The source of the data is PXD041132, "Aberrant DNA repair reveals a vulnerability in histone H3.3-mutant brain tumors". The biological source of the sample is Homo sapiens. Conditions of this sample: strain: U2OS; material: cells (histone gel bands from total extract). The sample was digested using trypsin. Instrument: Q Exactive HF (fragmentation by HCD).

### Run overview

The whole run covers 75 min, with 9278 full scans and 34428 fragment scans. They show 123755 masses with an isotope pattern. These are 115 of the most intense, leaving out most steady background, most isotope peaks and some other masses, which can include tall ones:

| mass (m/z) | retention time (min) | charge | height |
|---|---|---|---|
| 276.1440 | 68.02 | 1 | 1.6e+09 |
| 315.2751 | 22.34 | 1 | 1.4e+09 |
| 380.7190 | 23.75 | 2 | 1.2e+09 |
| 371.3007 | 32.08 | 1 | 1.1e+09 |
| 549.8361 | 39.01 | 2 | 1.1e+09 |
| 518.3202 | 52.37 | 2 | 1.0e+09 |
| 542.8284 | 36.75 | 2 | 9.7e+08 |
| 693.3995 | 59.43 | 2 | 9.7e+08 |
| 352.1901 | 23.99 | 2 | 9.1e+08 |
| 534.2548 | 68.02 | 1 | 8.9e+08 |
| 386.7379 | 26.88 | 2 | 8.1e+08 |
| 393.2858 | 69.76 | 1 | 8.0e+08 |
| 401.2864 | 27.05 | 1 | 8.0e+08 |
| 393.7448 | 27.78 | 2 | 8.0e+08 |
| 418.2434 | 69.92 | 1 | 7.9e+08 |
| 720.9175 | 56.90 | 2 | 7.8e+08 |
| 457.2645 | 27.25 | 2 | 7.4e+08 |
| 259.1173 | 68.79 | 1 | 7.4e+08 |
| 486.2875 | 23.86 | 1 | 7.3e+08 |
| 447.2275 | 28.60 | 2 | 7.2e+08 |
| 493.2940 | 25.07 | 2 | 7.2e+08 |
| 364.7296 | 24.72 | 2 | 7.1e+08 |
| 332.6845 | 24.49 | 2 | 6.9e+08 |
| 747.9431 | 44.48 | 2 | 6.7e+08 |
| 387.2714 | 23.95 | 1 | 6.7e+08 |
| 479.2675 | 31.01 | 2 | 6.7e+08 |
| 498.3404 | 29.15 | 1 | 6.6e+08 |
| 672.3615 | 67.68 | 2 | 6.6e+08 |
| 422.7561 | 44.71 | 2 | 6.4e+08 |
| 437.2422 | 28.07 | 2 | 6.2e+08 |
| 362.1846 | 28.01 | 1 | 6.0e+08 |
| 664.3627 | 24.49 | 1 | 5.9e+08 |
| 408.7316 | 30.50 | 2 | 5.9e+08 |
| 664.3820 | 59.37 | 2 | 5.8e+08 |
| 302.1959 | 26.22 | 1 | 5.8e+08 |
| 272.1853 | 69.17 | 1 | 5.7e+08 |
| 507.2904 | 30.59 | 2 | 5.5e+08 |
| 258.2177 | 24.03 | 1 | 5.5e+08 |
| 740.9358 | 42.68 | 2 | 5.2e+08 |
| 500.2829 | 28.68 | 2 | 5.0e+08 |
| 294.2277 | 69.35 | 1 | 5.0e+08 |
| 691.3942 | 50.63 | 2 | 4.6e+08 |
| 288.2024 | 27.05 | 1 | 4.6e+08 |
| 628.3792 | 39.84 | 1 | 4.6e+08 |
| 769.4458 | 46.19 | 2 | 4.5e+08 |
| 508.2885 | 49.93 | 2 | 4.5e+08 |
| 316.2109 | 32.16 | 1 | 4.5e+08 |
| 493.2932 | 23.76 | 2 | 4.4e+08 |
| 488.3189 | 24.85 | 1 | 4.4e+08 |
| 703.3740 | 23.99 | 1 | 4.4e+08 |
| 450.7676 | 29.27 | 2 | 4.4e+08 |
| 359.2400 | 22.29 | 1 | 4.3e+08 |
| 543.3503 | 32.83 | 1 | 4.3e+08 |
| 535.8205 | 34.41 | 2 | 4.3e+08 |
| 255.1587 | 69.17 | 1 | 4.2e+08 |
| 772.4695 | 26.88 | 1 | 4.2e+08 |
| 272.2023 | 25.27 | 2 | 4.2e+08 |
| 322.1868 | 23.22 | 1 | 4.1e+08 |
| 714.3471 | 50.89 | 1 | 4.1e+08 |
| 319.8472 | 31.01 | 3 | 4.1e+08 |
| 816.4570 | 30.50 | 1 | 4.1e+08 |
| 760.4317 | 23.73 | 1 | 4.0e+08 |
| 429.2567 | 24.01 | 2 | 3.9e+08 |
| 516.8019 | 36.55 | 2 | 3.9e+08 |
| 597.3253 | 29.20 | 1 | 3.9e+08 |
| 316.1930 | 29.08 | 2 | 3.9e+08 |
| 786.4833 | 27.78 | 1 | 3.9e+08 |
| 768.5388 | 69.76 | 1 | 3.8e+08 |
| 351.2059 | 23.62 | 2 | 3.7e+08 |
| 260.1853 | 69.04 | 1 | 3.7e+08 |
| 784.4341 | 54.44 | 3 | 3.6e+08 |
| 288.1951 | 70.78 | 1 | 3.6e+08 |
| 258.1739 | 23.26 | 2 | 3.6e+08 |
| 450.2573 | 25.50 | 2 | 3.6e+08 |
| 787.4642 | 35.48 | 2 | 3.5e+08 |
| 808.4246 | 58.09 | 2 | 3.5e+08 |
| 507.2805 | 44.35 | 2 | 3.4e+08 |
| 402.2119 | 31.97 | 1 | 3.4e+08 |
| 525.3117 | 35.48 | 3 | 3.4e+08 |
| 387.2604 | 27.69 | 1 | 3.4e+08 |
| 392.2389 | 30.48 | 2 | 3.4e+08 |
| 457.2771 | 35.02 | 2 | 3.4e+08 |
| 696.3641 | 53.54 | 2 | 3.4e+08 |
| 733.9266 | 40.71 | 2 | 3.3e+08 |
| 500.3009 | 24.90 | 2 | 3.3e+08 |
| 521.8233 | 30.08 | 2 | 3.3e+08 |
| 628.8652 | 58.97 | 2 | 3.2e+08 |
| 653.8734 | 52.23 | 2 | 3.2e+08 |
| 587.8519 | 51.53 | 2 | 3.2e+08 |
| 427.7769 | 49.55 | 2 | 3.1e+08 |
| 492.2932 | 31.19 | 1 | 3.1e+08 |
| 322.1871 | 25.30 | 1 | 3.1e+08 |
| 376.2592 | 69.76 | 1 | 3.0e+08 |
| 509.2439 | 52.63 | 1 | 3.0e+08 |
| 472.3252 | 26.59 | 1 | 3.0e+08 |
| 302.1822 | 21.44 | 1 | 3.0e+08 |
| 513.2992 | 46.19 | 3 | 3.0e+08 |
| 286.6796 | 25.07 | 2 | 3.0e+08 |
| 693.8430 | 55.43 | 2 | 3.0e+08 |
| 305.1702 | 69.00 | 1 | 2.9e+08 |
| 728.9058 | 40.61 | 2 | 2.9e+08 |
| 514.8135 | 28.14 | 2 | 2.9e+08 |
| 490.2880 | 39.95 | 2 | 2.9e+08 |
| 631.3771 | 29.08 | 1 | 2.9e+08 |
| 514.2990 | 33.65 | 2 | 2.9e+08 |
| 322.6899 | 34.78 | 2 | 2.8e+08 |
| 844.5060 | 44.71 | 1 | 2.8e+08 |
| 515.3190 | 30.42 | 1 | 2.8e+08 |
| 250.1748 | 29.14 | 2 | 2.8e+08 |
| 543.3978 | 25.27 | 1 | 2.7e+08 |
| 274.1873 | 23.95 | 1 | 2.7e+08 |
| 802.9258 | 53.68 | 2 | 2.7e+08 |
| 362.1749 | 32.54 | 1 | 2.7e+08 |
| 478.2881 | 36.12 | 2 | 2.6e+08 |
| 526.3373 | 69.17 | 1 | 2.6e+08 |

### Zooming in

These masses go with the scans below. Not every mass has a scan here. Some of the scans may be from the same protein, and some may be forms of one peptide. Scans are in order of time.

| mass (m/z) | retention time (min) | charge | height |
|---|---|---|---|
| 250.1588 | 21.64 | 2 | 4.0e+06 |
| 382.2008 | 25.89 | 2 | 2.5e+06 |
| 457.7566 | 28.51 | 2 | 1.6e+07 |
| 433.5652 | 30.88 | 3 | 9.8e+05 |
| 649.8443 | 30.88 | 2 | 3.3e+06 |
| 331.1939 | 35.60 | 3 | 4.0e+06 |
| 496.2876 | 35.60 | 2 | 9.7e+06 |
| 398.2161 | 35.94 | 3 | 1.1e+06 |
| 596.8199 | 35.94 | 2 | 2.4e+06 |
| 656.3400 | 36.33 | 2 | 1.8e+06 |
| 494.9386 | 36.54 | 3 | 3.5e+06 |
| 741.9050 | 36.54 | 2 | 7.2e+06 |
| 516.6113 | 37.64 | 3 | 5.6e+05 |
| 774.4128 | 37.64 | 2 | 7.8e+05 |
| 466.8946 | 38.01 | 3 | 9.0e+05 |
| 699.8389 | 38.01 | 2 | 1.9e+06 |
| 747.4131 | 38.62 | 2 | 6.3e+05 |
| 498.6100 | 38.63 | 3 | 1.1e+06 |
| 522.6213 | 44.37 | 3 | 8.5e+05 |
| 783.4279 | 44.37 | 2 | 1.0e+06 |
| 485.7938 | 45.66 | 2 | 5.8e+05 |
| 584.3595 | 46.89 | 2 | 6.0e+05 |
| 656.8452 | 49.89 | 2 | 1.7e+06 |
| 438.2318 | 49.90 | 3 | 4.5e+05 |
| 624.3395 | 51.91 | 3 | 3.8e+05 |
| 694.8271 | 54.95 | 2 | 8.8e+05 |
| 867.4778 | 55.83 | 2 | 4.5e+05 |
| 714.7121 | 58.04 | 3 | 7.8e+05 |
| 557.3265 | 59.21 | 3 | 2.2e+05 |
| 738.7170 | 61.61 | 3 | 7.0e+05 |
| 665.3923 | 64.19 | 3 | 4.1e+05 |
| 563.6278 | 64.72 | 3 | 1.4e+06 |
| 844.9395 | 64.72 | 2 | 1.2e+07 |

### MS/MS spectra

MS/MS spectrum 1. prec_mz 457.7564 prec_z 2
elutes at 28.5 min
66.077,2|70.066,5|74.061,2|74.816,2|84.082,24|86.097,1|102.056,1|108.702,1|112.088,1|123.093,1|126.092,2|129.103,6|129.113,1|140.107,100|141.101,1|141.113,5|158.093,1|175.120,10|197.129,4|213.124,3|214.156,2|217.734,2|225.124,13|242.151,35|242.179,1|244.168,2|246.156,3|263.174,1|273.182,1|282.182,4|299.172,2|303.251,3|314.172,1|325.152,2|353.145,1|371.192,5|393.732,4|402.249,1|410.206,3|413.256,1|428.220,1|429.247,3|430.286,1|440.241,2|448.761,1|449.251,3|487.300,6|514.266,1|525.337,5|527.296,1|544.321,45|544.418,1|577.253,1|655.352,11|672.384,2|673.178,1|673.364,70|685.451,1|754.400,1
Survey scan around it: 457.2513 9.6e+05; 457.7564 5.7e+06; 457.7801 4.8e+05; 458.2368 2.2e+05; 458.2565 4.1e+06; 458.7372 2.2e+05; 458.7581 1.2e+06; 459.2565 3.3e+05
Peptide: GK[Propionyl]GEQIAR - probable
From: Ras-related protein Rab-10 (RAB10, P61026)
Fragment matches:
* 673.364 = y6
* 242.151 = b2
* 225.124 = b2-NH3
* 655.352 = y6-H2O
* 175.120 = y1
* 487.300 = y4
* 371.192 = int(K[Propionyl]GE)
* 246.156 = y2
* 429.247 = y7++
* 410.206 = b4-H2O
* 214.156 = a2
* 299.172 = b3
* 102.056 = Imm-E
* 158.093 = y1-NH3
* 112.088 = Imm-R-NH3
* 129.113 = Imm-R
* 428.220 = b4
* 86.097 = Imm-L/I

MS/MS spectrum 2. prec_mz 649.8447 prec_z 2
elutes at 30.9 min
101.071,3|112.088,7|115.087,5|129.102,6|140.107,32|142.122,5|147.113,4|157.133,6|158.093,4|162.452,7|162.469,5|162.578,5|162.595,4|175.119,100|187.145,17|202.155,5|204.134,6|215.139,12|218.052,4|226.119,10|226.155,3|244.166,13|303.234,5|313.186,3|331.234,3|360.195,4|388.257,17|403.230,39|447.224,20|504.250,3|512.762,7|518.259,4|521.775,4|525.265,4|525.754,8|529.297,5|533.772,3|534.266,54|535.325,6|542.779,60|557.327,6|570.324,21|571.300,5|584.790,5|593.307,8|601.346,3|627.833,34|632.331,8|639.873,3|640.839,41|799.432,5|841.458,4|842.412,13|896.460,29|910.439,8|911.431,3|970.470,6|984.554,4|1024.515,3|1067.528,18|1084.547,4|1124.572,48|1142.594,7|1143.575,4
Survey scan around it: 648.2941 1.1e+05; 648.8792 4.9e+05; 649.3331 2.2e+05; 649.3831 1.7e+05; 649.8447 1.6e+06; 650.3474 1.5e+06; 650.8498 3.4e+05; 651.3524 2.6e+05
Peptide: LTPQGQRDLDR - probable
From: Small ribosomal subunit protein eS19 (RPS19, P39019)
Fragment matches:
* 175.119 = y1
* 542.779 = y9++
* 534.266 = y9-NH3++
* 1124.572 = b10
* 640.839 = prec-H2O++
* 403.230 = y3
* 896.460 = b8
* 1067.528 = y9-NH3
* 187.145 = a2
* 842.412 = y7-NH3
* 215.139 = b2
* 226.119 = int(PQ)
* 593.307 = y10++
* 112.088 = Imm-R-NH3
* 970.470 = y8-NH3
* 584.790 = y10-NH3++
* 158.093 = y1-NH3
* 518.259 = y4
* 1084.547 = y9
* 533.772 = y9-H2O++
* 101.071 = Imm-Q

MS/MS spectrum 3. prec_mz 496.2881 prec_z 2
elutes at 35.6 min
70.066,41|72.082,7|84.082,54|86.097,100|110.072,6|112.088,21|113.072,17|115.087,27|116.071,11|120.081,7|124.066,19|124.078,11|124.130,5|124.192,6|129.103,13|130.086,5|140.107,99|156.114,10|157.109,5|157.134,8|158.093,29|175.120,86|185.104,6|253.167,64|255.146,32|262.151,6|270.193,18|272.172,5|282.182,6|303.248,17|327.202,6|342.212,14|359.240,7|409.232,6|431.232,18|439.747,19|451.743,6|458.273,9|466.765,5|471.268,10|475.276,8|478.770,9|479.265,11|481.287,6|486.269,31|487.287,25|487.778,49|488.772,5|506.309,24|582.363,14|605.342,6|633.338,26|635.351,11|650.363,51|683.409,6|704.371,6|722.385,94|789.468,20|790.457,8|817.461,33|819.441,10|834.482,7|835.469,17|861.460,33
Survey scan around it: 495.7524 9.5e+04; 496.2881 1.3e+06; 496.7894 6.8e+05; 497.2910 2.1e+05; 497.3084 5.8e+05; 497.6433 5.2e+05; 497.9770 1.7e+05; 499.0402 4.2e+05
Peptide: IRSEFK[Propionyl]R - probable
From: Annexin A2 (ANXA2, P07355) (or a close relative)
Fragment matches:
* 86.097 = Imm-L/I
* 722.385 = y5
* 175.120 = y1
* 253.167 = b2-NH3
* 487.778 = prec-NH3++
* 817.461 = b6
* 861.460 = y6-NH3
* 486.269 = b4
* 158.093 = y1-NH3
* 633.338 = b5
* 487.287 = prec-H2O++
* 506.309 = y3
* 112.088 = Imm-R-NH3
* 789.468 = a6
* 439.747 = y6++
* 270.193 = b2
* 431.232 = y6-NH3++
* 342.212 = y2-NH3
* 635.351 = y4
* 458.273 = a4
* 359.240 = y2
* 120.081 = Imm-F
* 409.232 = b6++
* 704.371 = y5-H2O
* 605.342 = a5
* 157.109 = y1-H2O

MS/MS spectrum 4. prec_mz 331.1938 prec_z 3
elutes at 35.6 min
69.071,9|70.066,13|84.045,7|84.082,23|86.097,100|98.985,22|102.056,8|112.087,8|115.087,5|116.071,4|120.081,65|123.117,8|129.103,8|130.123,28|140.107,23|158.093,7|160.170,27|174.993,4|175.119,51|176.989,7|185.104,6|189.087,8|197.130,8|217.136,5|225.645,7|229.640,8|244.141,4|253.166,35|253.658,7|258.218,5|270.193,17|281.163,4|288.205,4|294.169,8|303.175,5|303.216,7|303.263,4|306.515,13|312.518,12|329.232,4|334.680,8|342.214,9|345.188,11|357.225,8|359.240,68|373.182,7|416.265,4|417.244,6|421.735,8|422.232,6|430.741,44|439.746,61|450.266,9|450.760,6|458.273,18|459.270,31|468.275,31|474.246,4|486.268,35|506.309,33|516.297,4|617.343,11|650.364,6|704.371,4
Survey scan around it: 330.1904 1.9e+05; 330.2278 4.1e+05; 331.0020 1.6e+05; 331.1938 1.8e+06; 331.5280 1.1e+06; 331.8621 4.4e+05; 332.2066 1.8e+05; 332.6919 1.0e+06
The same neutral mass as scan 3, at another charge and at about the same time. Recurring here: scan 3's b2, b4, y1, y2, y3 and y6++.
Peptide: IRSEFK[Propionyl]R - probable
From: Annexin A2 (ANXA2, P07355) (or a close relative)
Fragment matches:
* 86.097 = Imm-L/I
* 359.240 = y2
* 120.081 = Imm-F
* 439.746 = y6++
* 175.119 = y1
* 430.741 = y6-H2O++
* 486.268 = b4
* 253.166 = b2-NH3
* 506.309 = y3
* 458.273 = a4
* 270.193 = b2
* 617.343 = y4-H2O
* 342.214 = y2-NH3
* 357.225 = b3
* 102.056 = Imm-E
* 112.087 = Imm-R-NH3
* 373.182 = int(RSE)
* 158.093 = y1-NH3
* 84.045 = Imm-E-H2O
* 253.658 = y3++
* 704.371 = y5-H2O
* 244.141 = int(RS)
* 329.232 = a3

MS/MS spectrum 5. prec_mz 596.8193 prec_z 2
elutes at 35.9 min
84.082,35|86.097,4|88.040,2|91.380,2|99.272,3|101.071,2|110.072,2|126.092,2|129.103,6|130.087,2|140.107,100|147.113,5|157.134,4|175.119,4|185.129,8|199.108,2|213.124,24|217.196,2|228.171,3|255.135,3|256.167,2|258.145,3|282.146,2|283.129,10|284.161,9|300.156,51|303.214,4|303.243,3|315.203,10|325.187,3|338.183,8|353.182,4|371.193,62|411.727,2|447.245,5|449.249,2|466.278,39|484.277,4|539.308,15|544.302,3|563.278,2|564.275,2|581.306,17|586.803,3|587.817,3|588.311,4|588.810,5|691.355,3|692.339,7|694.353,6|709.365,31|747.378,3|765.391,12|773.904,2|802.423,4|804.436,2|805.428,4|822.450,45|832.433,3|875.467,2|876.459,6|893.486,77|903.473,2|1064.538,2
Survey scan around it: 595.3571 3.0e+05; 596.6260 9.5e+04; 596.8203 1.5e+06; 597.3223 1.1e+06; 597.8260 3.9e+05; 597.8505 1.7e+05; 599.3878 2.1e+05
Peptide: DK[Propionyl]ALQDYRK - probable
From: 26S proteasome regulatory subunit 10B (PSMC6, P62333)
Fragment matches:
* 893.486 = y7
* 371.193 = b3
* 300.156 = b2
* 822.450 = y6
* 466.278 = y3
* 84.082 = Imm-K-NH3
* 709.365 = y5
* 581.306 = y4
* 539.308 = y8++
* 283.129 = b2-NH3
* 185.129 = int(AL)
* 692.339 = y5-NH3
* 129.103 = y1-H2O
* 876.459 = y7-NH3
* 147.113 = y1
* 588.810 = prec-NH3++ M+1
* 447.245 = y7++
* 588.311 = prec-NH3++
* 805.428 = y6-NH3
* 353.182 = b3-H2O
* 484.277 = b4
* 303.214 = y2
* 157.134 = int(AL-CO)
* 86.097 = Imm-L/I
* 587.817 = prec-H2O++
* 228.171 = int(K[Propionyl]A-CO)
* 691.355 = y5-H2O
* 256.167 = int(K[Propionyl]A)
* 564.275 = y4-NH3
* 411.727 = y6++
* 282.146 = b2-H2O
* 88.040 = a1
* 101.071 = Imm-Q
* 804.436 = y6-H2O
* 130.087 = y1-NH3
* 449.249 = y3-NH3

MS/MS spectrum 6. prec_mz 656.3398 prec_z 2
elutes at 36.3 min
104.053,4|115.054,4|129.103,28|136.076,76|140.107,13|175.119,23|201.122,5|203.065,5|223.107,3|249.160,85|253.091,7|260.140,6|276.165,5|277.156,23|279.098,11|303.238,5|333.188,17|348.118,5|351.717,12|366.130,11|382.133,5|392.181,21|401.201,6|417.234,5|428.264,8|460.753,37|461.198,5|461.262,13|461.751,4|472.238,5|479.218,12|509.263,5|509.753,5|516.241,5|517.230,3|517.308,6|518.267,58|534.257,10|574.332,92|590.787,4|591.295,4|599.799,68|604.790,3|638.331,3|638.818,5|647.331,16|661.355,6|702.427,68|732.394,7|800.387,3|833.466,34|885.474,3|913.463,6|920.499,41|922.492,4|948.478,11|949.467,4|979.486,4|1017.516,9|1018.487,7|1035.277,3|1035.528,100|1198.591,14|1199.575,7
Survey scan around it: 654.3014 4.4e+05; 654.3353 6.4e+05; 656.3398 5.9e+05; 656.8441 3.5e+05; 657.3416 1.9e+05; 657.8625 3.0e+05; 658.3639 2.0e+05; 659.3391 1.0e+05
Peptide: LYDSMKGK[Propionyl]GTR - probable
From: Annexin A2 (ANXA2, P07355) (or a close relative)
Fragment matches:
* 1035.528 = y9
* 574.332 = y5
* 249.160 = a2
* 136.076 = Imm-Y
* 599.799 = y10++
* 702.427 = y6
* 518.267 = y9++
* 920.499 = y8
* 460.753 = y8++
* 833.466 = y7
* 175.119 = y1
* 277.156 = b2
* 392.181 = b3
* 333.188 = y3
* 647.331 = prec-H2O++
* 1198.591 = y10
* 351.717 = y6++
* 479.218 = b4
* 366.130 = int(YDS)
* 279.098 = int(YD)
* 1017.516 = y9-H2O
* 517.308 = y4
* 276.165 = y2
* 348.118 = int(YDS-H2O)
* 203.065 = int(DS)
* 417.234 = y7++
* 509.263 = y9-H2O++
* 509.753 = b9-H2O++
* 590.787 = y10-H2O++
* 104.053 = Imm-M
* 979.486 = b8

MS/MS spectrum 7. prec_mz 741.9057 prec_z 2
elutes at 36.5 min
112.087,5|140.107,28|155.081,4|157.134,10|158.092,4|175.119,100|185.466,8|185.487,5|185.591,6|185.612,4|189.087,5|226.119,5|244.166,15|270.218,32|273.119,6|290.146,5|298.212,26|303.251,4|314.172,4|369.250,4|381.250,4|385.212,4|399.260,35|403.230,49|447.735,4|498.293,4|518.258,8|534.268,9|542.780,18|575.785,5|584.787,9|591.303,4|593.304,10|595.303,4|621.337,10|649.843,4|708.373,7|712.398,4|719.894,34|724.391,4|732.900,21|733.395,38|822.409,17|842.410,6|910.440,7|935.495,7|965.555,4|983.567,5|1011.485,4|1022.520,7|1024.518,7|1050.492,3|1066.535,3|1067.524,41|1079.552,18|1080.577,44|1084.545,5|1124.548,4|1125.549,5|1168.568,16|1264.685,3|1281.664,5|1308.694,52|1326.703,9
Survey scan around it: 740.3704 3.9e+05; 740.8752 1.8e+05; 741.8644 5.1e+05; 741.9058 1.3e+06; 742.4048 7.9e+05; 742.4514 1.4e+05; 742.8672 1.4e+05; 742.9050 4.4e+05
Against scan 2, the neutral mass is about 184.12 Da heavier. Shared peaks include scan 2's y1, y3, y4, y9, y9++ and y10++. Moved by the same mass: that scan's b2 to 399.260 (b3 here), b8 to 1080.577 (b9 here), b10 to 1308.694 (b11 here).
Peptide: K[Propionyl]LTPQGQRDLDR - probable
From: Small ribosomal subunit protein eS19 (RPS19, P39019)
Fragment matches:
* 175.119 = y1
* 1308.694 = b11
* 403.230 = y3
* 1080.577 = b9
* 1067.524 = y9-NH3
* 733.395 = prec-NH3++
* 399.260 = b3
* 270.218 = a2
* 298.212 = b2
* 732.900 = prec-H2O++
* 542.780 = y9++
* 1168.568 = y10-NH3
* 593.304 = y10++
* 157.134 = a1
* 534.268 = y9-NH3++
* 584.787 = y10-NH3++
* 518.258 = y4
* 273.119 = y2-NH3
* 842.410 = y7-NH3
* 112.087 = Imm-R-NH3
* 226.119 = int(PQ)
* 1084.545 = y9
* 1281.664 = y11-NH3
* 290.146 = y2
* 965.555 = b8
* 381.250 = b3-H2O
* 649.843 = y11++
* 158.092 = y1-NH3
* 1066.535 = y9-H2O

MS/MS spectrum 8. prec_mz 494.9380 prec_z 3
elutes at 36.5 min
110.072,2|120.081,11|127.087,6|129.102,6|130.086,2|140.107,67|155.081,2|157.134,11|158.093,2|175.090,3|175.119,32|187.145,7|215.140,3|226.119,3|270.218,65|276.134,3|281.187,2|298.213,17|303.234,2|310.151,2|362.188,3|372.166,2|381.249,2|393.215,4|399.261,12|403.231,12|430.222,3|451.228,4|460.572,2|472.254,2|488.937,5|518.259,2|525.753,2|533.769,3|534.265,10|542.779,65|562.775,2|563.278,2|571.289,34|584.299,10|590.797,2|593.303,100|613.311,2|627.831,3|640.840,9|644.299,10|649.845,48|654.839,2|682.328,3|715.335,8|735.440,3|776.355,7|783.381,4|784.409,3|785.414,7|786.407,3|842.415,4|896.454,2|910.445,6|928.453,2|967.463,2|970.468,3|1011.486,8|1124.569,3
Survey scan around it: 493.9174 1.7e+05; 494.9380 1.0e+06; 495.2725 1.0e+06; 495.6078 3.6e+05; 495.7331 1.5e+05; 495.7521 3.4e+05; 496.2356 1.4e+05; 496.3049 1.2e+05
The same neutral mass as scan 7, at another charge and at about the same time. The peaks in common include that scan's b2, b3, y1, y3, y4, y9++, y10++ and y11++.
Peptide: K[Propionyl]LTPQGQRDLDR - probable
From: Small ribosomal subunit protein eS19 (RPS19, P39019)
Fragment matches:
* 593.303 = y10++
* 270.218 = a2
* 542.779 = y9++
* 649.845 = y11++
* 175.119 = y1
* 298.213 = b2
* 399.261 = b3
* 403.231 = y3
* 157.134 = a1
* 584.299 = y10-H2O++
* 534.265 = y9-NH3++
* 640.840 = y11-H2O++
* 187.145 = int(LT-CO)
* 488.937 = prec-H2O+++
* 842.415 = y7-NH3
* 682.328 = int(PQGQRD)
* 215.140 = int(LT)
* 226.119 = int(PQ)
* 430.222 = y7++
* 362.188 = y9+++
* 533.769 = y9-H2O++
* 970.468 = y8-NH3
* 784.409 = y6-H2O
* 281.187 = b2-NH3
* 158.093 = y1-NH3
* 381.249 = b3-H2O
* 518.259 = y4

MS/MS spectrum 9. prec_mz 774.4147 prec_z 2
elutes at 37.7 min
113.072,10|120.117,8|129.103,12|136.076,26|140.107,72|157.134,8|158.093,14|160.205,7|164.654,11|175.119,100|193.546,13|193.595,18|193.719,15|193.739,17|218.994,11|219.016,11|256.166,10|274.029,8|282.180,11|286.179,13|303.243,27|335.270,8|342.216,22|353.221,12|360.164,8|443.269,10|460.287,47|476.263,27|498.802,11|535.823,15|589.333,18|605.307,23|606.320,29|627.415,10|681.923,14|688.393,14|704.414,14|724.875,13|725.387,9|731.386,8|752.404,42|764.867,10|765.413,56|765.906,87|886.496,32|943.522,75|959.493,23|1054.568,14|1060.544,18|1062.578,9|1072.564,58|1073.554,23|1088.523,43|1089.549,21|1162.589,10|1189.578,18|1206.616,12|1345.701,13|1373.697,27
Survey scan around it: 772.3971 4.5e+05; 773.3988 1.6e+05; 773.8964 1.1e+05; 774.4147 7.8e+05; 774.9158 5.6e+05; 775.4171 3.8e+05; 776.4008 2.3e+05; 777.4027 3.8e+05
Peptide: VGYREGPTVETK[Propionyl]R - probable
From: Uncharacterized protein KIAA1143 (KIAA1143, Q96AT1)
Fragment matches:
* 175.119 = y1
* 765.906 = prec-NH3++
* 943.522 = y8
* 1072.564 = y9
* 765.413 = prec-H2O++
* 460.287 = y3
* 1088.523 = b10
* 886.496 = y7
* 606.320 = y10-NH3++
* 1373.697 = b12
* 476.263 = b4
* 136.076 = Imm-Y
* 959.493 = b9
* 605.307 = b5
* 342.216 = y2-NH3
* 1189.578 = b11
* 1060.544 = a10
* 589.333 = y4
* 158.093 = y1-NH3
* 688.393 = y5
* 1054.568 = y9-H2O
* 724.875 = y12++
* 1345.701 = a12
* 129.103 = a2
* 443.269 = y3-NH3

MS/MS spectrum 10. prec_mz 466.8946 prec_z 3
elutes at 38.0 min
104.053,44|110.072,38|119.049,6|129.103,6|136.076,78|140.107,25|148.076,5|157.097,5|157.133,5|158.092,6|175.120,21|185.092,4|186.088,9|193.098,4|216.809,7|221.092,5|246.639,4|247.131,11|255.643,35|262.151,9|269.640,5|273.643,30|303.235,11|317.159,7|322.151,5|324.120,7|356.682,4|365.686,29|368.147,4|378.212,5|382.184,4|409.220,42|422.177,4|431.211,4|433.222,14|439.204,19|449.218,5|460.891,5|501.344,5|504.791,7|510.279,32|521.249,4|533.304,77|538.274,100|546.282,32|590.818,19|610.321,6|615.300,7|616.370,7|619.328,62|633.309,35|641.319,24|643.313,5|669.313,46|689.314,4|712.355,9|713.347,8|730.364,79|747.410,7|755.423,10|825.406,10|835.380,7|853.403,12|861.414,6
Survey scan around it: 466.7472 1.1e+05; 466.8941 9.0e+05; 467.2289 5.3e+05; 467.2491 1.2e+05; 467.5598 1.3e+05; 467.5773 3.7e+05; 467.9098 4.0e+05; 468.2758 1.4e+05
Peptide: [Gln->pyro-Glu]-QRNGVMPSHFSR - secure
From: Small ribosomal subunit protein eS19 (RPS19, P39019)
Fragment matches:
* 538.274 = b5
* 730.364 = y6
* 669.313 = b6
* 104.053 = Imm-M
* 409.220 = y3
* 110.072 = Imm-H
* 633.309 = y5
* 510.279 = a5
* 546.282 = y4
* 273.643 = y4++
* 365.686 = y6++
* 641.319 = a6
* 175.120 = y1
* 439.204 = b4
* 853.403 = b8
* 825.406 = a8
* 262.151 = y2
* 712.355 = y6-H2O
* 713.347 = y6-NH3
* 615.300 = y5-H2O
* 317.159 = y5++
* 835.380 = b8-H2O
* 861.414 = y7
* 158.092 = y1-NH3
* 129.103 = int(GV-CO)
* 460.891 = prec-H2O+++
* 157.097 = int(GV)
* 269.640 = b5++
* 322.151 = int(PSH)
* 521.249 = b5-NH3
* 422.177 = b4-NH3
* 356.682 = y6-H2O++
* 382.184 = b3
* 431.211 = y7++
* 185.092 = int(PS)

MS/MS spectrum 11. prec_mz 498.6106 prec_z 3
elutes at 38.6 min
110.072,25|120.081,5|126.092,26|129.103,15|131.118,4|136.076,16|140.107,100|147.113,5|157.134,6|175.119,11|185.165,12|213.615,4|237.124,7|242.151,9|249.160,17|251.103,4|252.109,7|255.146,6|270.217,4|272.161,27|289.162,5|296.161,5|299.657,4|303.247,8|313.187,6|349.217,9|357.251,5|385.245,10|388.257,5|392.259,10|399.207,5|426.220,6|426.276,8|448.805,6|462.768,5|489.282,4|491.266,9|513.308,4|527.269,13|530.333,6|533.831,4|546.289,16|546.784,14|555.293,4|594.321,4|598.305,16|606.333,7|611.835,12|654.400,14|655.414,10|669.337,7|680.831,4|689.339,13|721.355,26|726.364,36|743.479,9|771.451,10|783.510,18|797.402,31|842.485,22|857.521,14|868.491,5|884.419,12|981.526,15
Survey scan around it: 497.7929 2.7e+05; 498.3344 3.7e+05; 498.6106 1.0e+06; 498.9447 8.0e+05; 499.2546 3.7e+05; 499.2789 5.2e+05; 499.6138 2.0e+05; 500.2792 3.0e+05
Peptide: SK[Propionyl]LQK[Propionyl]AGAATHNR - probable
From: Polyhomeotic-like protein 2 (PHC2, Q8IXK0)
Fragment matches:
* 726.364 = y7
* 797.402 = y8
* 272.161 = b2
* 110.072 = Imm-H
* 546.289 = y10-H2O++
* 598.305 = y5
* 981.526 = y9
* 546.784 = y10-NH3++
* 527.269 = y4
* 611.835 = y11++
* 175.119 = y1
* 385.245 = b3
* 491.266 = y9++
* 349.217 = b5++
* 669.337 = y6
* 313.187 = int(K[Propionyl]AG)
* 426.220 = y3
* 357.251 = a3
* 399.207 = y8++
* 289.162 = y2
* 555.293 = y10++
* 513.308 = b4
* 299.657 = y5++
* 213.615 = y3++

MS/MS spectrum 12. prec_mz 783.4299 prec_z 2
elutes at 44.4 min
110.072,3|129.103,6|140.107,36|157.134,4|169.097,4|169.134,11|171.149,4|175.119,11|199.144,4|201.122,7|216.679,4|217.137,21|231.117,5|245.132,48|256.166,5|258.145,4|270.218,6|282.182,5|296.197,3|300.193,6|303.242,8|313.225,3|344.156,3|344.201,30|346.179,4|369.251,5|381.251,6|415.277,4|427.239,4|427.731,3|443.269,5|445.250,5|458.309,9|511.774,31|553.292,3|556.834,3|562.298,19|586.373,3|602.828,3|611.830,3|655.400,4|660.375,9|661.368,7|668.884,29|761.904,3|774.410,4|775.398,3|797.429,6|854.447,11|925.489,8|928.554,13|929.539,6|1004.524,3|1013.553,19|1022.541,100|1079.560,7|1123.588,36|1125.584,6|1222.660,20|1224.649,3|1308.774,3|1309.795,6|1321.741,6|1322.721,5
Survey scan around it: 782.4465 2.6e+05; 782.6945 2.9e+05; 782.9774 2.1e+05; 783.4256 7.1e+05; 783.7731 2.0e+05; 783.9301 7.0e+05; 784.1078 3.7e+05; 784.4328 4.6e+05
Peptide: LMVVTPAGHSDVK[Propionyl]R - probable
From: General transcription factor IIH subunit 4 (GTF2H4, Q92759)
Fragment matches:
* 1022.541 = y9
* 245.132 = b2
* 1123.588 = y10
* 511.774 = y9++
* 344.201 = b3
* 217.137 = a2
* 1222.660 = y11
* 562.298 = y10++
* 854.447 = y7
* 175.119 = y1
* 458.309 = y3
* 660.375 = y5
* 925.489 = y8
* 201.122 = int(VT)
* 661.368 = y12++
* 300.193 = int(VVT)
* 797.429 = y6
* 443.269 = b4
* 282.182 = int(VVT-H2O)
* 231.117 = int(MV)
* 169.097 = int(PA)
* 171.149 = int(VV-CO)
* 199.144 = int(VV)
* 415.277 = a4
* 602.828 = y11-H2O++
* 553.292 = y10-H2O++
* 427.731 = y7++
* 1004.524 = y9-H2O
* 611.830 = y11++
* 110.072 = Imm-H

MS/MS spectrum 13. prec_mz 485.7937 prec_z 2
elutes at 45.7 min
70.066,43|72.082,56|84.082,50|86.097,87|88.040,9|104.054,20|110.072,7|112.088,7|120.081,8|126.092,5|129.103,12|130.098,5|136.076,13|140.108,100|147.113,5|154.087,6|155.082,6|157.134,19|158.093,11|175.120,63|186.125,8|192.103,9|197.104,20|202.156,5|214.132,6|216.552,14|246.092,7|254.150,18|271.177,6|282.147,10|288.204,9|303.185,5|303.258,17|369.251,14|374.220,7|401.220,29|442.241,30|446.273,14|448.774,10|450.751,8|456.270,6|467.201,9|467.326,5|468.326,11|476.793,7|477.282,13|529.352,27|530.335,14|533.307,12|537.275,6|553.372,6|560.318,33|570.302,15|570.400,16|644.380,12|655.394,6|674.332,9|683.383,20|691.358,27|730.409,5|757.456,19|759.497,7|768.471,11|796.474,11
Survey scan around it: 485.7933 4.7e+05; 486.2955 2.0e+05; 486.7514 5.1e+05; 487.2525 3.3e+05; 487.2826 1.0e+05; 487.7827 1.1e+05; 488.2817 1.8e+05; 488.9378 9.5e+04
Peptide: GRLDQLLR - secure
From: Melanoma antigen preferentially expressed in tumors (PRAME, P78395)
Fragment matches:
* 86.097 = Imm-L/I
* 175.120 = y1
* 442.241 = b4
* 529.352 = y4
* 683.383 = b6
* 197.104 = b2-NH3
* 757.456 = y6
* 570.302 = b5
* 477.282 = prec-NH3++
* 644.380 = y5
* 768.471 = a7
* 796.474 = b7
* 158.093 = y1-NH3
* 448.774 = y7-NH3++
* 88.040 = Imm-D
* 288.204 = y2
* 112.088 = Imm-R-NH3
* 476.793 = prec-H2O++
* 655.394 = a6
* 271.177 = y2-NH3
* 214.132 = b2

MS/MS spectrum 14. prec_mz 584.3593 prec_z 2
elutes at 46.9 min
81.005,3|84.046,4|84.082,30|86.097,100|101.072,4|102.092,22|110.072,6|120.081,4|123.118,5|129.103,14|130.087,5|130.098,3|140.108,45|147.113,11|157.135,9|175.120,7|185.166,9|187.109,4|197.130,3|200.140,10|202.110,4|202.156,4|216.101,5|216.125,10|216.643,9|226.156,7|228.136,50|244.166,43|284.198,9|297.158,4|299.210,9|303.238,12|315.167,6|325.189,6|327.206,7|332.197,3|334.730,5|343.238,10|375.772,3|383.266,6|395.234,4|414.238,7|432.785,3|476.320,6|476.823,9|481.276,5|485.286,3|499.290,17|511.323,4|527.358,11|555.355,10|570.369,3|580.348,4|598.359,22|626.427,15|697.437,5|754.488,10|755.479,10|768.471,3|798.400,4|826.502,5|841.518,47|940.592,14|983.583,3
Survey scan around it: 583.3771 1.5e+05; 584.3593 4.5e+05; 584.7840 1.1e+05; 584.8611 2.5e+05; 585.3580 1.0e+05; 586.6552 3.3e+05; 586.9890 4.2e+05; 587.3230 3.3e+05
Peptide: GGIVSQVK[Propionyl]VPK - probable
From: Ubiquitin-like modifier-activating enzyme 1 (UBA1, P22314)
Fragment matches:
* 86.097 = Imm-L/I
* 228.136 = b3
* 841.518 = y7
* 244.166 = y2
* 84.082 = Imm-K-NH3
* 499.290 = int(SQVK[Propionyl])
* 626.427 = y5
* 129.103 = y1-H2O
* 940.592 = y8
* 527.358 = y4
* 147.113 = y1
* 754.488 = y6
* 343.238 = y3
* 200.140 = a3
* 284.198 = int(VK[Propionyl])
* 299.210 = a4
* 327.206 = b4
* 414.238 = b5
* 226.156 = y2-H2O
* 315.167 = int(VSQ)
* 383.266 = int(VK[Propionyl]V)
* 130.087 = y1-NH3
* 216.101 = int(SQ)
* 84.046 = Imm-Q-NH3
* 187.109 = int(VS)
* 101.072 = Imm-Q
* 297.158 = int(VSQ-H2O)
* 511.323 = int(QVK[Propionyl]V)
* 197.130 = int(VP)

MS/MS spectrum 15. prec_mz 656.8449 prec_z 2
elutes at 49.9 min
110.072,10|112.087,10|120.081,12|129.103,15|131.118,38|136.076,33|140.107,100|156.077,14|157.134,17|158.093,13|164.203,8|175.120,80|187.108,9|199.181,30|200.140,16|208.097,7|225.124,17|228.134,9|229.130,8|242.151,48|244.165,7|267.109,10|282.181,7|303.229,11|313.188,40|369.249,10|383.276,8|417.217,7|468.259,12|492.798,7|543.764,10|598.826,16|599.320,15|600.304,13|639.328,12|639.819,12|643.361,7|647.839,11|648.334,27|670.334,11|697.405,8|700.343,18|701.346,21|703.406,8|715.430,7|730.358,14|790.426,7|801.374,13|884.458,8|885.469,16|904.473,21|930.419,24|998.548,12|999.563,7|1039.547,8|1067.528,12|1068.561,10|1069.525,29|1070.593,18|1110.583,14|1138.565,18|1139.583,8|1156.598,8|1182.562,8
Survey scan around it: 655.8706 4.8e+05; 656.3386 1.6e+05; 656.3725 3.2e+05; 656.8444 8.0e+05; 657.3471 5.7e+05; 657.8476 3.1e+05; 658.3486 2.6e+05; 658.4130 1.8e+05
Peptide: LIREMFNYAR - secure
From: 26S proteasome regulatory subunit 10B (PSMC6, P62333)
Fragment matches:
* 175.120 = y1
* 136.076 = Imm-Y
* 199.181 = a2
* 648.334 = prec-NH3++
* 930.419 = y7
* 904.473 = b7
* 1138.565 = b9
* 1110.583 = a9
* 801.374 = y6
* 158.093 = y1-NH3
* 600.304 = y9++
* 120.081 = Imm-F
* 1067.528 = b8
* 647.839 = prec-H2O++
* 670.334 = y5
* 543.764 = y8++
* 112.087 = Imm-R-NH3
* 229.130 = y2-NH3
* 383.276 = b3
* 1182.562 = y9-NH3
* 1039.547 = a8
* 790.426 = b6
* 643.361 = b5

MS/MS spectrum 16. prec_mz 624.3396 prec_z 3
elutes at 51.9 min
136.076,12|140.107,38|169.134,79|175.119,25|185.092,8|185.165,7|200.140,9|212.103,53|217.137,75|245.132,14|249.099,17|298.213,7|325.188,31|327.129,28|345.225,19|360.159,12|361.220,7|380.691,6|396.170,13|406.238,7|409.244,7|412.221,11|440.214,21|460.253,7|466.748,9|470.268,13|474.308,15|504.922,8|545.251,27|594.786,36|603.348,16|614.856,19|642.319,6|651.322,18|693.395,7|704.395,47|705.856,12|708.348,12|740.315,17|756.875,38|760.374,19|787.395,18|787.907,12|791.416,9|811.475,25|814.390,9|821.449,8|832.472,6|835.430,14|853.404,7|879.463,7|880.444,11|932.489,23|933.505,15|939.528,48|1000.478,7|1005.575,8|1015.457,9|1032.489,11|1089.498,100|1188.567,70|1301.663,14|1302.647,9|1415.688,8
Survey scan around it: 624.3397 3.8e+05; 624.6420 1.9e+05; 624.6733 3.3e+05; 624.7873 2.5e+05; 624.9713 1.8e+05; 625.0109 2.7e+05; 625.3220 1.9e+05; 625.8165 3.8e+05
Peptide: LK[Propionyl]ERLDQPMTEIVSR - probable
From: Ubiquitin-like modifier-activating enzyme 1 (UBA1, P22314)
Fragment matches:
* 939.528 = b7
* 704.395 = y6
* 175.119 = y1
* 811.475 = b6
* 932.489 = y8
* 603.348 = y5
* 474.308 = y4
* 835.430 = y7
* 470.268 = b7++
* 466.748 = y8++
* 879.463 = y14++
* 406.238 = b6++
* 361.220 = y3
* 298.213 = b2
* 409.244 = b3-H2O

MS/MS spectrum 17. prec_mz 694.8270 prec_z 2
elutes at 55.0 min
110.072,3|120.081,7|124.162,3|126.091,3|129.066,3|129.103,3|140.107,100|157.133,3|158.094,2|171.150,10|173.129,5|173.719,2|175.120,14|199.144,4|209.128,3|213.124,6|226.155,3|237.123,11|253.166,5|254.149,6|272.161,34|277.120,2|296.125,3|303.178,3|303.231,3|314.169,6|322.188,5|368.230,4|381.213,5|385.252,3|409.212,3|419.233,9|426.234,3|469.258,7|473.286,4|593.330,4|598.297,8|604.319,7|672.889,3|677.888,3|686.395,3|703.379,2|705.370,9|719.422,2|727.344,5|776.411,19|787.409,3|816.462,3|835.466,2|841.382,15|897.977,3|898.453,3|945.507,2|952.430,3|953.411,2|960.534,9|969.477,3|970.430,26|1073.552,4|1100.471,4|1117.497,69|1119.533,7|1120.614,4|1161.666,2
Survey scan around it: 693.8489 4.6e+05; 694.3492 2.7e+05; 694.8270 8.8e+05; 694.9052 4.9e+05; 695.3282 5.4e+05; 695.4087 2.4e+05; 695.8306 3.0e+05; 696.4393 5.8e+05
Peptide: SK[Propionyl]FENEEFFR - probable
From: Core-binding factor subunit beta (CBFB, Q13951)
Fragment matches:
* 1117.497 = y8
* 272.161 = b2
* 970.430 = y7
* 841.382 = y6
* 175.120 = y1
* 419.233 = b3
* 598.297 = y4
* 120.081 = Imm-F
* 469.258 = y3
* 254.149 = b2-H2O
* 727.344 = y5
* 322.188 = y2
* 1100.471 = y8-NH3
* 953.411 = y7-NH3
* 158.094 = y1-NH3
* 277.120 = int(FE)

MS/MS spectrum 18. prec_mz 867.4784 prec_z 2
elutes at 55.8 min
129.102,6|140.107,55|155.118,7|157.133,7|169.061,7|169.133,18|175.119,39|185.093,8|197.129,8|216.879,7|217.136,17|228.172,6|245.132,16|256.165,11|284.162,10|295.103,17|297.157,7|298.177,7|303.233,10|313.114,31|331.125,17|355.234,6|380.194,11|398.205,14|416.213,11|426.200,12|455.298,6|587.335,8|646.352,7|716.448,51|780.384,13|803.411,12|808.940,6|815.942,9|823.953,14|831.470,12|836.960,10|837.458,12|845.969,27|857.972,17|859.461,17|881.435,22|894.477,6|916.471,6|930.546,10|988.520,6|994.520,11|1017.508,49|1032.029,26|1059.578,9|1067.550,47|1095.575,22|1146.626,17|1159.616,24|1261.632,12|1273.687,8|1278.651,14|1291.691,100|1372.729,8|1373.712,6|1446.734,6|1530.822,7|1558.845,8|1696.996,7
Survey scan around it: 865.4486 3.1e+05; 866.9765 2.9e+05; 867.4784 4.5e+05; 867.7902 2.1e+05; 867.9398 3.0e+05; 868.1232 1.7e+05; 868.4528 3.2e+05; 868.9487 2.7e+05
Peptide: IMVSRSEVDMLK[Propionyl]IR via the M+1 peak - probable
From: Annexin A2 (ANXA2, P07355) (or a close relative)
Fragment matches:
* 716.448 = y5
* 1017.508 = b9
* 175.119 = y1
* 1146.626 = y9
* 857.972 = prec-H2O++
* 217.136 = a2
* 245.132 = b2
* 831.470 = y6
* 1261.632 = b11
* 803.411 = b7
* 930.546 = y7
* 1059.578 = y8
* 587.335 = b5
* 1372.729 = y11-NH3
* 1558.845 = b13
* 455.298 = y3-NH3

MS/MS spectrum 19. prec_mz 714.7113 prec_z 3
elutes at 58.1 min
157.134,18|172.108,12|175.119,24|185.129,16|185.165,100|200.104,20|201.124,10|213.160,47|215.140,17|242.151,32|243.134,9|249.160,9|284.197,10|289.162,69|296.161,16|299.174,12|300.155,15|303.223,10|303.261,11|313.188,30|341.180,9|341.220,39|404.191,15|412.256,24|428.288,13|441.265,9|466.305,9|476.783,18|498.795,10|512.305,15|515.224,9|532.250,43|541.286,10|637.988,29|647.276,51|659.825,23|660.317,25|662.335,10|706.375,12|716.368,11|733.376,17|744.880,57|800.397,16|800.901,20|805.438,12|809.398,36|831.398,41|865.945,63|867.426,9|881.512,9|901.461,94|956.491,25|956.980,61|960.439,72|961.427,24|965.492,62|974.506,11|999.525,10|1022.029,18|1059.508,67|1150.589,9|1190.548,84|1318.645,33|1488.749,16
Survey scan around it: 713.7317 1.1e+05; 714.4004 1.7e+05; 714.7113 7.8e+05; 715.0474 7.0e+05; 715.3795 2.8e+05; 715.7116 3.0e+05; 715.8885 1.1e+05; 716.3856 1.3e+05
Peptide: VLQALEGLKMVEK[Propionyl]DQDGGR - probable
From: Small ribosomal subunit protein eS19 (RPS19, P39019)
Fragment matches:
* 185.165 = a2
* 901.461 = y16++
* 1190.548 = y10
* 960.439 = y8
* 289.162 = y3
* 1059.508 = y9
* 865.945 = y15++
* 965.492 = y17++
* 956.980 = y17-NH3++
* 744.880 = y13++
* 647.276 = y6
* 213.160 = b2
* 532.250 = y5
* 831.398 = y7
* 341.220 = b3
* 809.398 = y14++
* 1318.645 = y11
* 242.151 = int(LQ)
* 313.188 = int(LQA)
* 956.491 = y17-H2O++
* 175.119 = y1
* 412.256 = b4
* 659.825 = y11++
* 800.901 = y14-H2O++ M+1
* 200.104 = int(QA)
* 1022.029 = y18++
* 157.134 = int(AL-CO)
* 215.140 = int(LE-CO)
* 185.129 = int(AL)
* 800.397 = y14-H2O++
* 1488.749 = y13
* 404.191 = y4
* 300.155 = int(K[Propionyl]D)
* 172.108 = int(QA-CO)
* 716.368 = y12++
* 243.134 = int(LE)
* 515.224 = y5-NH3

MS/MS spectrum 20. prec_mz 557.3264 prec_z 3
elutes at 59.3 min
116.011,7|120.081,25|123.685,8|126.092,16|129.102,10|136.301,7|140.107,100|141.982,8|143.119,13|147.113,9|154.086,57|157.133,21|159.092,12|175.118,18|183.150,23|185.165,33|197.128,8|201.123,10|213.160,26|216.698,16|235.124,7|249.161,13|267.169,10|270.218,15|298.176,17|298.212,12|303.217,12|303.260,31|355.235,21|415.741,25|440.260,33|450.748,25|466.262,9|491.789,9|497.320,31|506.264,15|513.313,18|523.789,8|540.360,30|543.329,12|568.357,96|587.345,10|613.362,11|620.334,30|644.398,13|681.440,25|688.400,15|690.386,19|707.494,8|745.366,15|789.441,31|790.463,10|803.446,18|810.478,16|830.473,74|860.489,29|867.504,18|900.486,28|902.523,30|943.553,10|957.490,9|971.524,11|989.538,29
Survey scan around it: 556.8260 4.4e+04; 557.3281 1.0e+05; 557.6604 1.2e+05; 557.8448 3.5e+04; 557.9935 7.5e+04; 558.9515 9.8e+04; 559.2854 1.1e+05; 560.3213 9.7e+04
Peptide: RVLQALEGLK[Propionyl]MVEK - probable
From: Small ribosomal subunit protein eS19 (RPS19, P39019)
Fragment matches:
* 568.357 = b5
* 497.320 = b4
* 540.360 = a5
* 860.489 = y7
* 989.538 = y8
* 681.440 = b6
* 120.081 = b2-NH3++
* 355.235 = int(GLK[Propionyl])
* 690.386 = y5
* 867.504 = b8
* 810.478 = b7
* 506.264 = y4
* 249.161 = b4++
* 971.524 = y8-H2O
* 129.102 = y1-H2O
* 147.113 = y1

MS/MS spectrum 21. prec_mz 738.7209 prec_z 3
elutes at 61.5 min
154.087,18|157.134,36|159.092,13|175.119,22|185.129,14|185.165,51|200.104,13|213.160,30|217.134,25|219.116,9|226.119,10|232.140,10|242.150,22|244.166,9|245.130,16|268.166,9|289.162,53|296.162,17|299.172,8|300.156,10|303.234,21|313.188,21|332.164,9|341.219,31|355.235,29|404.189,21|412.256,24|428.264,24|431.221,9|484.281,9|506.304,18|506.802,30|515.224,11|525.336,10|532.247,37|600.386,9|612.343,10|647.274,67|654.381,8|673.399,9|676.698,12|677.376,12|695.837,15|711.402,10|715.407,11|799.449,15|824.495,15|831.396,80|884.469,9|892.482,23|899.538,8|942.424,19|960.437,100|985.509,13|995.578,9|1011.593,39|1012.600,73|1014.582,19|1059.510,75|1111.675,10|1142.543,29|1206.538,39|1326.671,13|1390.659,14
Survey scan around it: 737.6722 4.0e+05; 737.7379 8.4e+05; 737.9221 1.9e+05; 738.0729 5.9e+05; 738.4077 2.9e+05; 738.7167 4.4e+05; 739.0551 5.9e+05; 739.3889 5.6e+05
Compared with scan 19, this peptide measures about 72.03 Da heavier. Recurring here: that scan's y1, y3, y4, y5, y6, y7, y8 and y9. Moved by the same mass, divided by the ion's charge: that scan's y11 to 1390.659, y11++ to 695.837.
Peptide: VLQALEGLK[Propionyl]M[Oxidation]VEK[Propionyl]DQDGGR - probable
From: Small ribosomal subunit protein eS19 (RPS19, P39019)
Fragment matches:
* 960.437 = y8
* 831.396 = y7
* 1059.510 = y9
* 647.274 = y6
* 289.162 = y3
* 185.165 = a2
* 1206.538 = y10
* 532.247 = y5
* 157.134 = int(AL-CO)
* 341.219 = b3
* 213.160 = b2
* 1142.543 = y10-CH4SO
* 355.235 = int(GLK[Propionyl])
* 412.256 = b4
* 175.119 = y1
* 242.150 = int(LQ)
* 313.188 = int(LQA)
* 404.189 = y4
* 942.424 = y8-H2O
* 824.495 = b8
* 695.837 = y11++
* 185.129 = int(AL)
* 1390.659 = y11
* 200.104 = int(QA)
* 1326.671 = y11-CH4SO
* 515.224 = y5-NH3
* 711.402 = b7
* 525.336 = b5
* 232.140 = y2
* 300.156 = int(K[Propionyl]D)
* 332.164 = int(K[Propionyl]M[Oxidation])
* 654.381 = b6

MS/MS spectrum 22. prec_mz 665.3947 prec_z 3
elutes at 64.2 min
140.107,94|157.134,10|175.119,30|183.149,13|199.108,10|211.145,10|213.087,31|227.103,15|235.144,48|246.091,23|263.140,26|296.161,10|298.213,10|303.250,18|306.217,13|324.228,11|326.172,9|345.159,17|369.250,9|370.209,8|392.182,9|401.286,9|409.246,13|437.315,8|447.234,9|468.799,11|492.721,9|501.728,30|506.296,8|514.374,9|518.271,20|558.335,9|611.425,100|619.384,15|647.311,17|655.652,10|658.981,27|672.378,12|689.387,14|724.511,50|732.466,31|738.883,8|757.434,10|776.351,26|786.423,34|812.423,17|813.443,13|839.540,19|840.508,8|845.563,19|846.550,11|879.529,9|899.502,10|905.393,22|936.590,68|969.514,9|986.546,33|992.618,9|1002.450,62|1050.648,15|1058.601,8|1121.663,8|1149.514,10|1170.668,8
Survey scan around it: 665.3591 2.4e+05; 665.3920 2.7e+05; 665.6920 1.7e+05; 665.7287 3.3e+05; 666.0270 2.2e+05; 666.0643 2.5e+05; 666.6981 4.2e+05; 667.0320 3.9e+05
Peptide: YVELK[Propionyl]K[Propionyl]ANPDLPILIR - probable
From: NADH dehydrogenase [ubiquinone] 1 alpha subcomplex subunit 2 (NDUFA2, O43678)
Fragment matches:
* 611.425 = y5
* 936.590 = y8
* 724.511 = y6
* 235.144 = a2
* 175.119 = y1
* 263.140 = b2
* 839.540 = y7
* 1050.648 = y9
* 689.387 = b5
* 306.217 = y5++
* 468.799 = y8++
* 324.228 = int(LPI)
* 401.286 = y3
* 392.182 = b3
* 514.374 = y4
* 326.172 = int(PDL)
* 437.315 = int(LPIL)
* 370.209 = int(K[Propionyl]AN)
* 1121.663 = y10
* 1058.601 = b8

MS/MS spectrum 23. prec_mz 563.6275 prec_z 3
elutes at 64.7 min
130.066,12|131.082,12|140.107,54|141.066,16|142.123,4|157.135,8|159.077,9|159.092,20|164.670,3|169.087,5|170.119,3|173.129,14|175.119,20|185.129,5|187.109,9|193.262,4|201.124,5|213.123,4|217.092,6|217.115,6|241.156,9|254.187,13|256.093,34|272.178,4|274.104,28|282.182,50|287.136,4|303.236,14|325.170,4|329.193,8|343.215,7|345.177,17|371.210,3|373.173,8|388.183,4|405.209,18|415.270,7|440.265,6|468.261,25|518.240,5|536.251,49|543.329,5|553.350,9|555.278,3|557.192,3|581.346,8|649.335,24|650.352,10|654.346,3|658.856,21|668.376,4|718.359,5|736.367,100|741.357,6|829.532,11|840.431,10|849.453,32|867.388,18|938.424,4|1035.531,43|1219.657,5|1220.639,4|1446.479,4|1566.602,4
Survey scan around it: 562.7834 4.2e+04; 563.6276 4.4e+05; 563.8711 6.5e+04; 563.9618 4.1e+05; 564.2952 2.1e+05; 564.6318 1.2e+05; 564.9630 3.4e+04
Peptide: GTDVPK[Propionyl]WISIMTER - probable
From: Annexin A2 (ANXA2, P07355) (or a close relative)
Fragment matches:
* 736.367 = y6
* 282.182 = int(PK[Propionyl])
* 536.251 = y4
* 1035.531 = y8
* 256.093 = b3-H2O
* 849.453 = y7
* 274.104 = b3
* 468.261 = int(PK[Propionyl]W)
* 649.335 = y5
* 658.856 = y10++
* 175.119 = y1
* 159.092 = Imm-W
* 405.209 = y3
* 345.177 = a4
* 141.066 = b2-H2O
* 173.129 = int(IS-CO)
* 254.187 = int(PK[Propionyl]-CO)
* 131.082 = a2
* 840.431 = b7
* 159.077 = b2
* 373.173 = b4
* 581.346 = int(PK[Propionyl]WI)
* 343.215 = int(K[Propionyl]W-CO)
* 201.124 = int(IS)
* 1219.657 = y9
* 718.359 = y6-H2O
* 518.240 = y4-H2O
* 388.183 = y3-NH3
* 668.376 = int(PK[Propionyl]WIS)
* 287.136 = y2-NH3
* 325.170 = y5++
* 654.346 = b6
* 371.210 = int(K[Propionyl]W)

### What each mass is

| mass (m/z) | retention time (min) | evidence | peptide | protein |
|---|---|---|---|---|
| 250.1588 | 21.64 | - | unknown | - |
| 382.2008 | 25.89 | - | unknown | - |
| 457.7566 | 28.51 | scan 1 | GK[Propionyl]GEQIAR | RAB10 |
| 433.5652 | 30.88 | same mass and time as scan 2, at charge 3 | LTPQGQRDLDR | RPS19 |
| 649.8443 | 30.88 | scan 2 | LTPQGQRDLDR | RPS19 |
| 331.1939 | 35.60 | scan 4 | IRSEFK[Propionyl]R | ANXA2 (or a close relative) |
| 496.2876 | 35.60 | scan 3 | IRSEFK[Propionyl]R | ANXA2 (or a close relative) |
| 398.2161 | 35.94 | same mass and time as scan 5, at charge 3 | DK[Propionyl]ALQDYRK | PSMC6 |
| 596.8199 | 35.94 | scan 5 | DK[Propionyl]ALQDYRK | PSMC6 |
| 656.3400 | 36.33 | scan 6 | LYDSMKGK[Propionyl]GTR | ANXA2 (or a close relative) |
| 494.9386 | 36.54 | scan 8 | K[Propionyl]LTPQGQRDLDR | RPS19 |
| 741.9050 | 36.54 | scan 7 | K[Propionyl]LTPQGQRDLDR | RPS19 |
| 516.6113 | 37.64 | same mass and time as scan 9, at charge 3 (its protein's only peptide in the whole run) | VGYREGPTVETK[Propionyl]R | KIAA1143 (rests on one peptide) |
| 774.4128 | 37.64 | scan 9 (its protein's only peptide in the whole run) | VGYREGPTVETK[Propionyl]R | KIAA1143 (rests on one peptide) |
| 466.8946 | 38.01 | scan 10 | [Gln->pyro-Glu]-QRNGVMPSHFSR | RPS19 |
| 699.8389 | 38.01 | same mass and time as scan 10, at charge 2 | [Gln->pyro-Glu]-QRNGVMPSHFSR | RPS19 |
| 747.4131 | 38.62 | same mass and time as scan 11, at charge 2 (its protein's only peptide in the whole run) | SK[Propionyl]LQK[Propionyl]AGAATHNR | PHC2 (rests on one peptide) |
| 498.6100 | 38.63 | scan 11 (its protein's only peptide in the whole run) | SK[Propionyl]LQK[Propionyl]AGAATHNR | PHC2 (rests on one peptide) |
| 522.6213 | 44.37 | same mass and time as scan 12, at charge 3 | LMVVTPAGHSDVK[Propionyl]R | GTF2H4 |
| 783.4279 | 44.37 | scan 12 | LMVVTPAGHSDVK[Propionyl]R | GTF2H4 |
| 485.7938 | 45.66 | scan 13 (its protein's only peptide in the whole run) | GRLDQLLR | PRAME (rests on one peptide) |
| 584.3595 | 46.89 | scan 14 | GGIVSQVK[Propionyl]VPK | UBA1 |
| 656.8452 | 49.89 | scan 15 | LIREMFNYAR | PSMC6 |
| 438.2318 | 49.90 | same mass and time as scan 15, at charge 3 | LIREMFNYAR | PSMC6 |
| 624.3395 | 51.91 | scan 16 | LK[Propionyl]ERLDQPMTEIVSR | UBA1 |
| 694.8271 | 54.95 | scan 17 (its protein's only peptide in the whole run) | SK[Propionyl]FENEEFFR | CBFB (rests on one peptide) |
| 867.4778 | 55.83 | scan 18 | IMVSRSEVDMLK[Propionyl]IR via the M+1 peak | ANXA2 (or a close relative) |
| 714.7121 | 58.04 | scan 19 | VLQALEGLKMVEK[Propionyl]DQDGGR | RPS19 |
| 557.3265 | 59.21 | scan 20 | RVLQALEGLK[Propionyl]MVEK | RPS19 |
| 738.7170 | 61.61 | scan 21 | VLQALEGLK[Propionyl]M[Oxidation]VEK[Propionyl]DQDGGR | RPS19 |
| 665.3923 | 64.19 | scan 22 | YVELK[Propionyl]K[Propionyl]ANPDLPILIR | NDUFA2 |
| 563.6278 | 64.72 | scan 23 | GTDVPK[Propionyl]WISIMTER | ANXA2 (or a close relative) |
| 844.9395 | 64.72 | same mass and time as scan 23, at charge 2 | GTDVPK[Propionyl]WISIMTER | ANXA2 (or a close relative) |

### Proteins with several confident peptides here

- Scans 2, 7, 8, 10, 19, 20 and 21: 5 peptides of Small ribosomal subunit protein eS19 (RPS19, P39019). These scans cover residues 83-94 and 102-133 of its 145 residues.
- Scans 3, 4, 6, 18 and 23: 4 peptides of Annexin A2 (ANXA2, P07355). These scans cover residues 207-220, 274-284 and 291-309 of its 339 residues. Each could also come from a close relative.
- Scans 5 and 15: 2 peptides of 26S proteasome regulatory subunit 10B (PSMC6, P62333). These scans cover residues 6-14 and 214-223 of its 389 residues.
- Scans 14 and 16: 2 peptides of Ubiquitin-like modifier-activating enzyme 1 (UBA1, P22314). These scans cover residues 289-299 and 1007-1021 of its 1058 residues.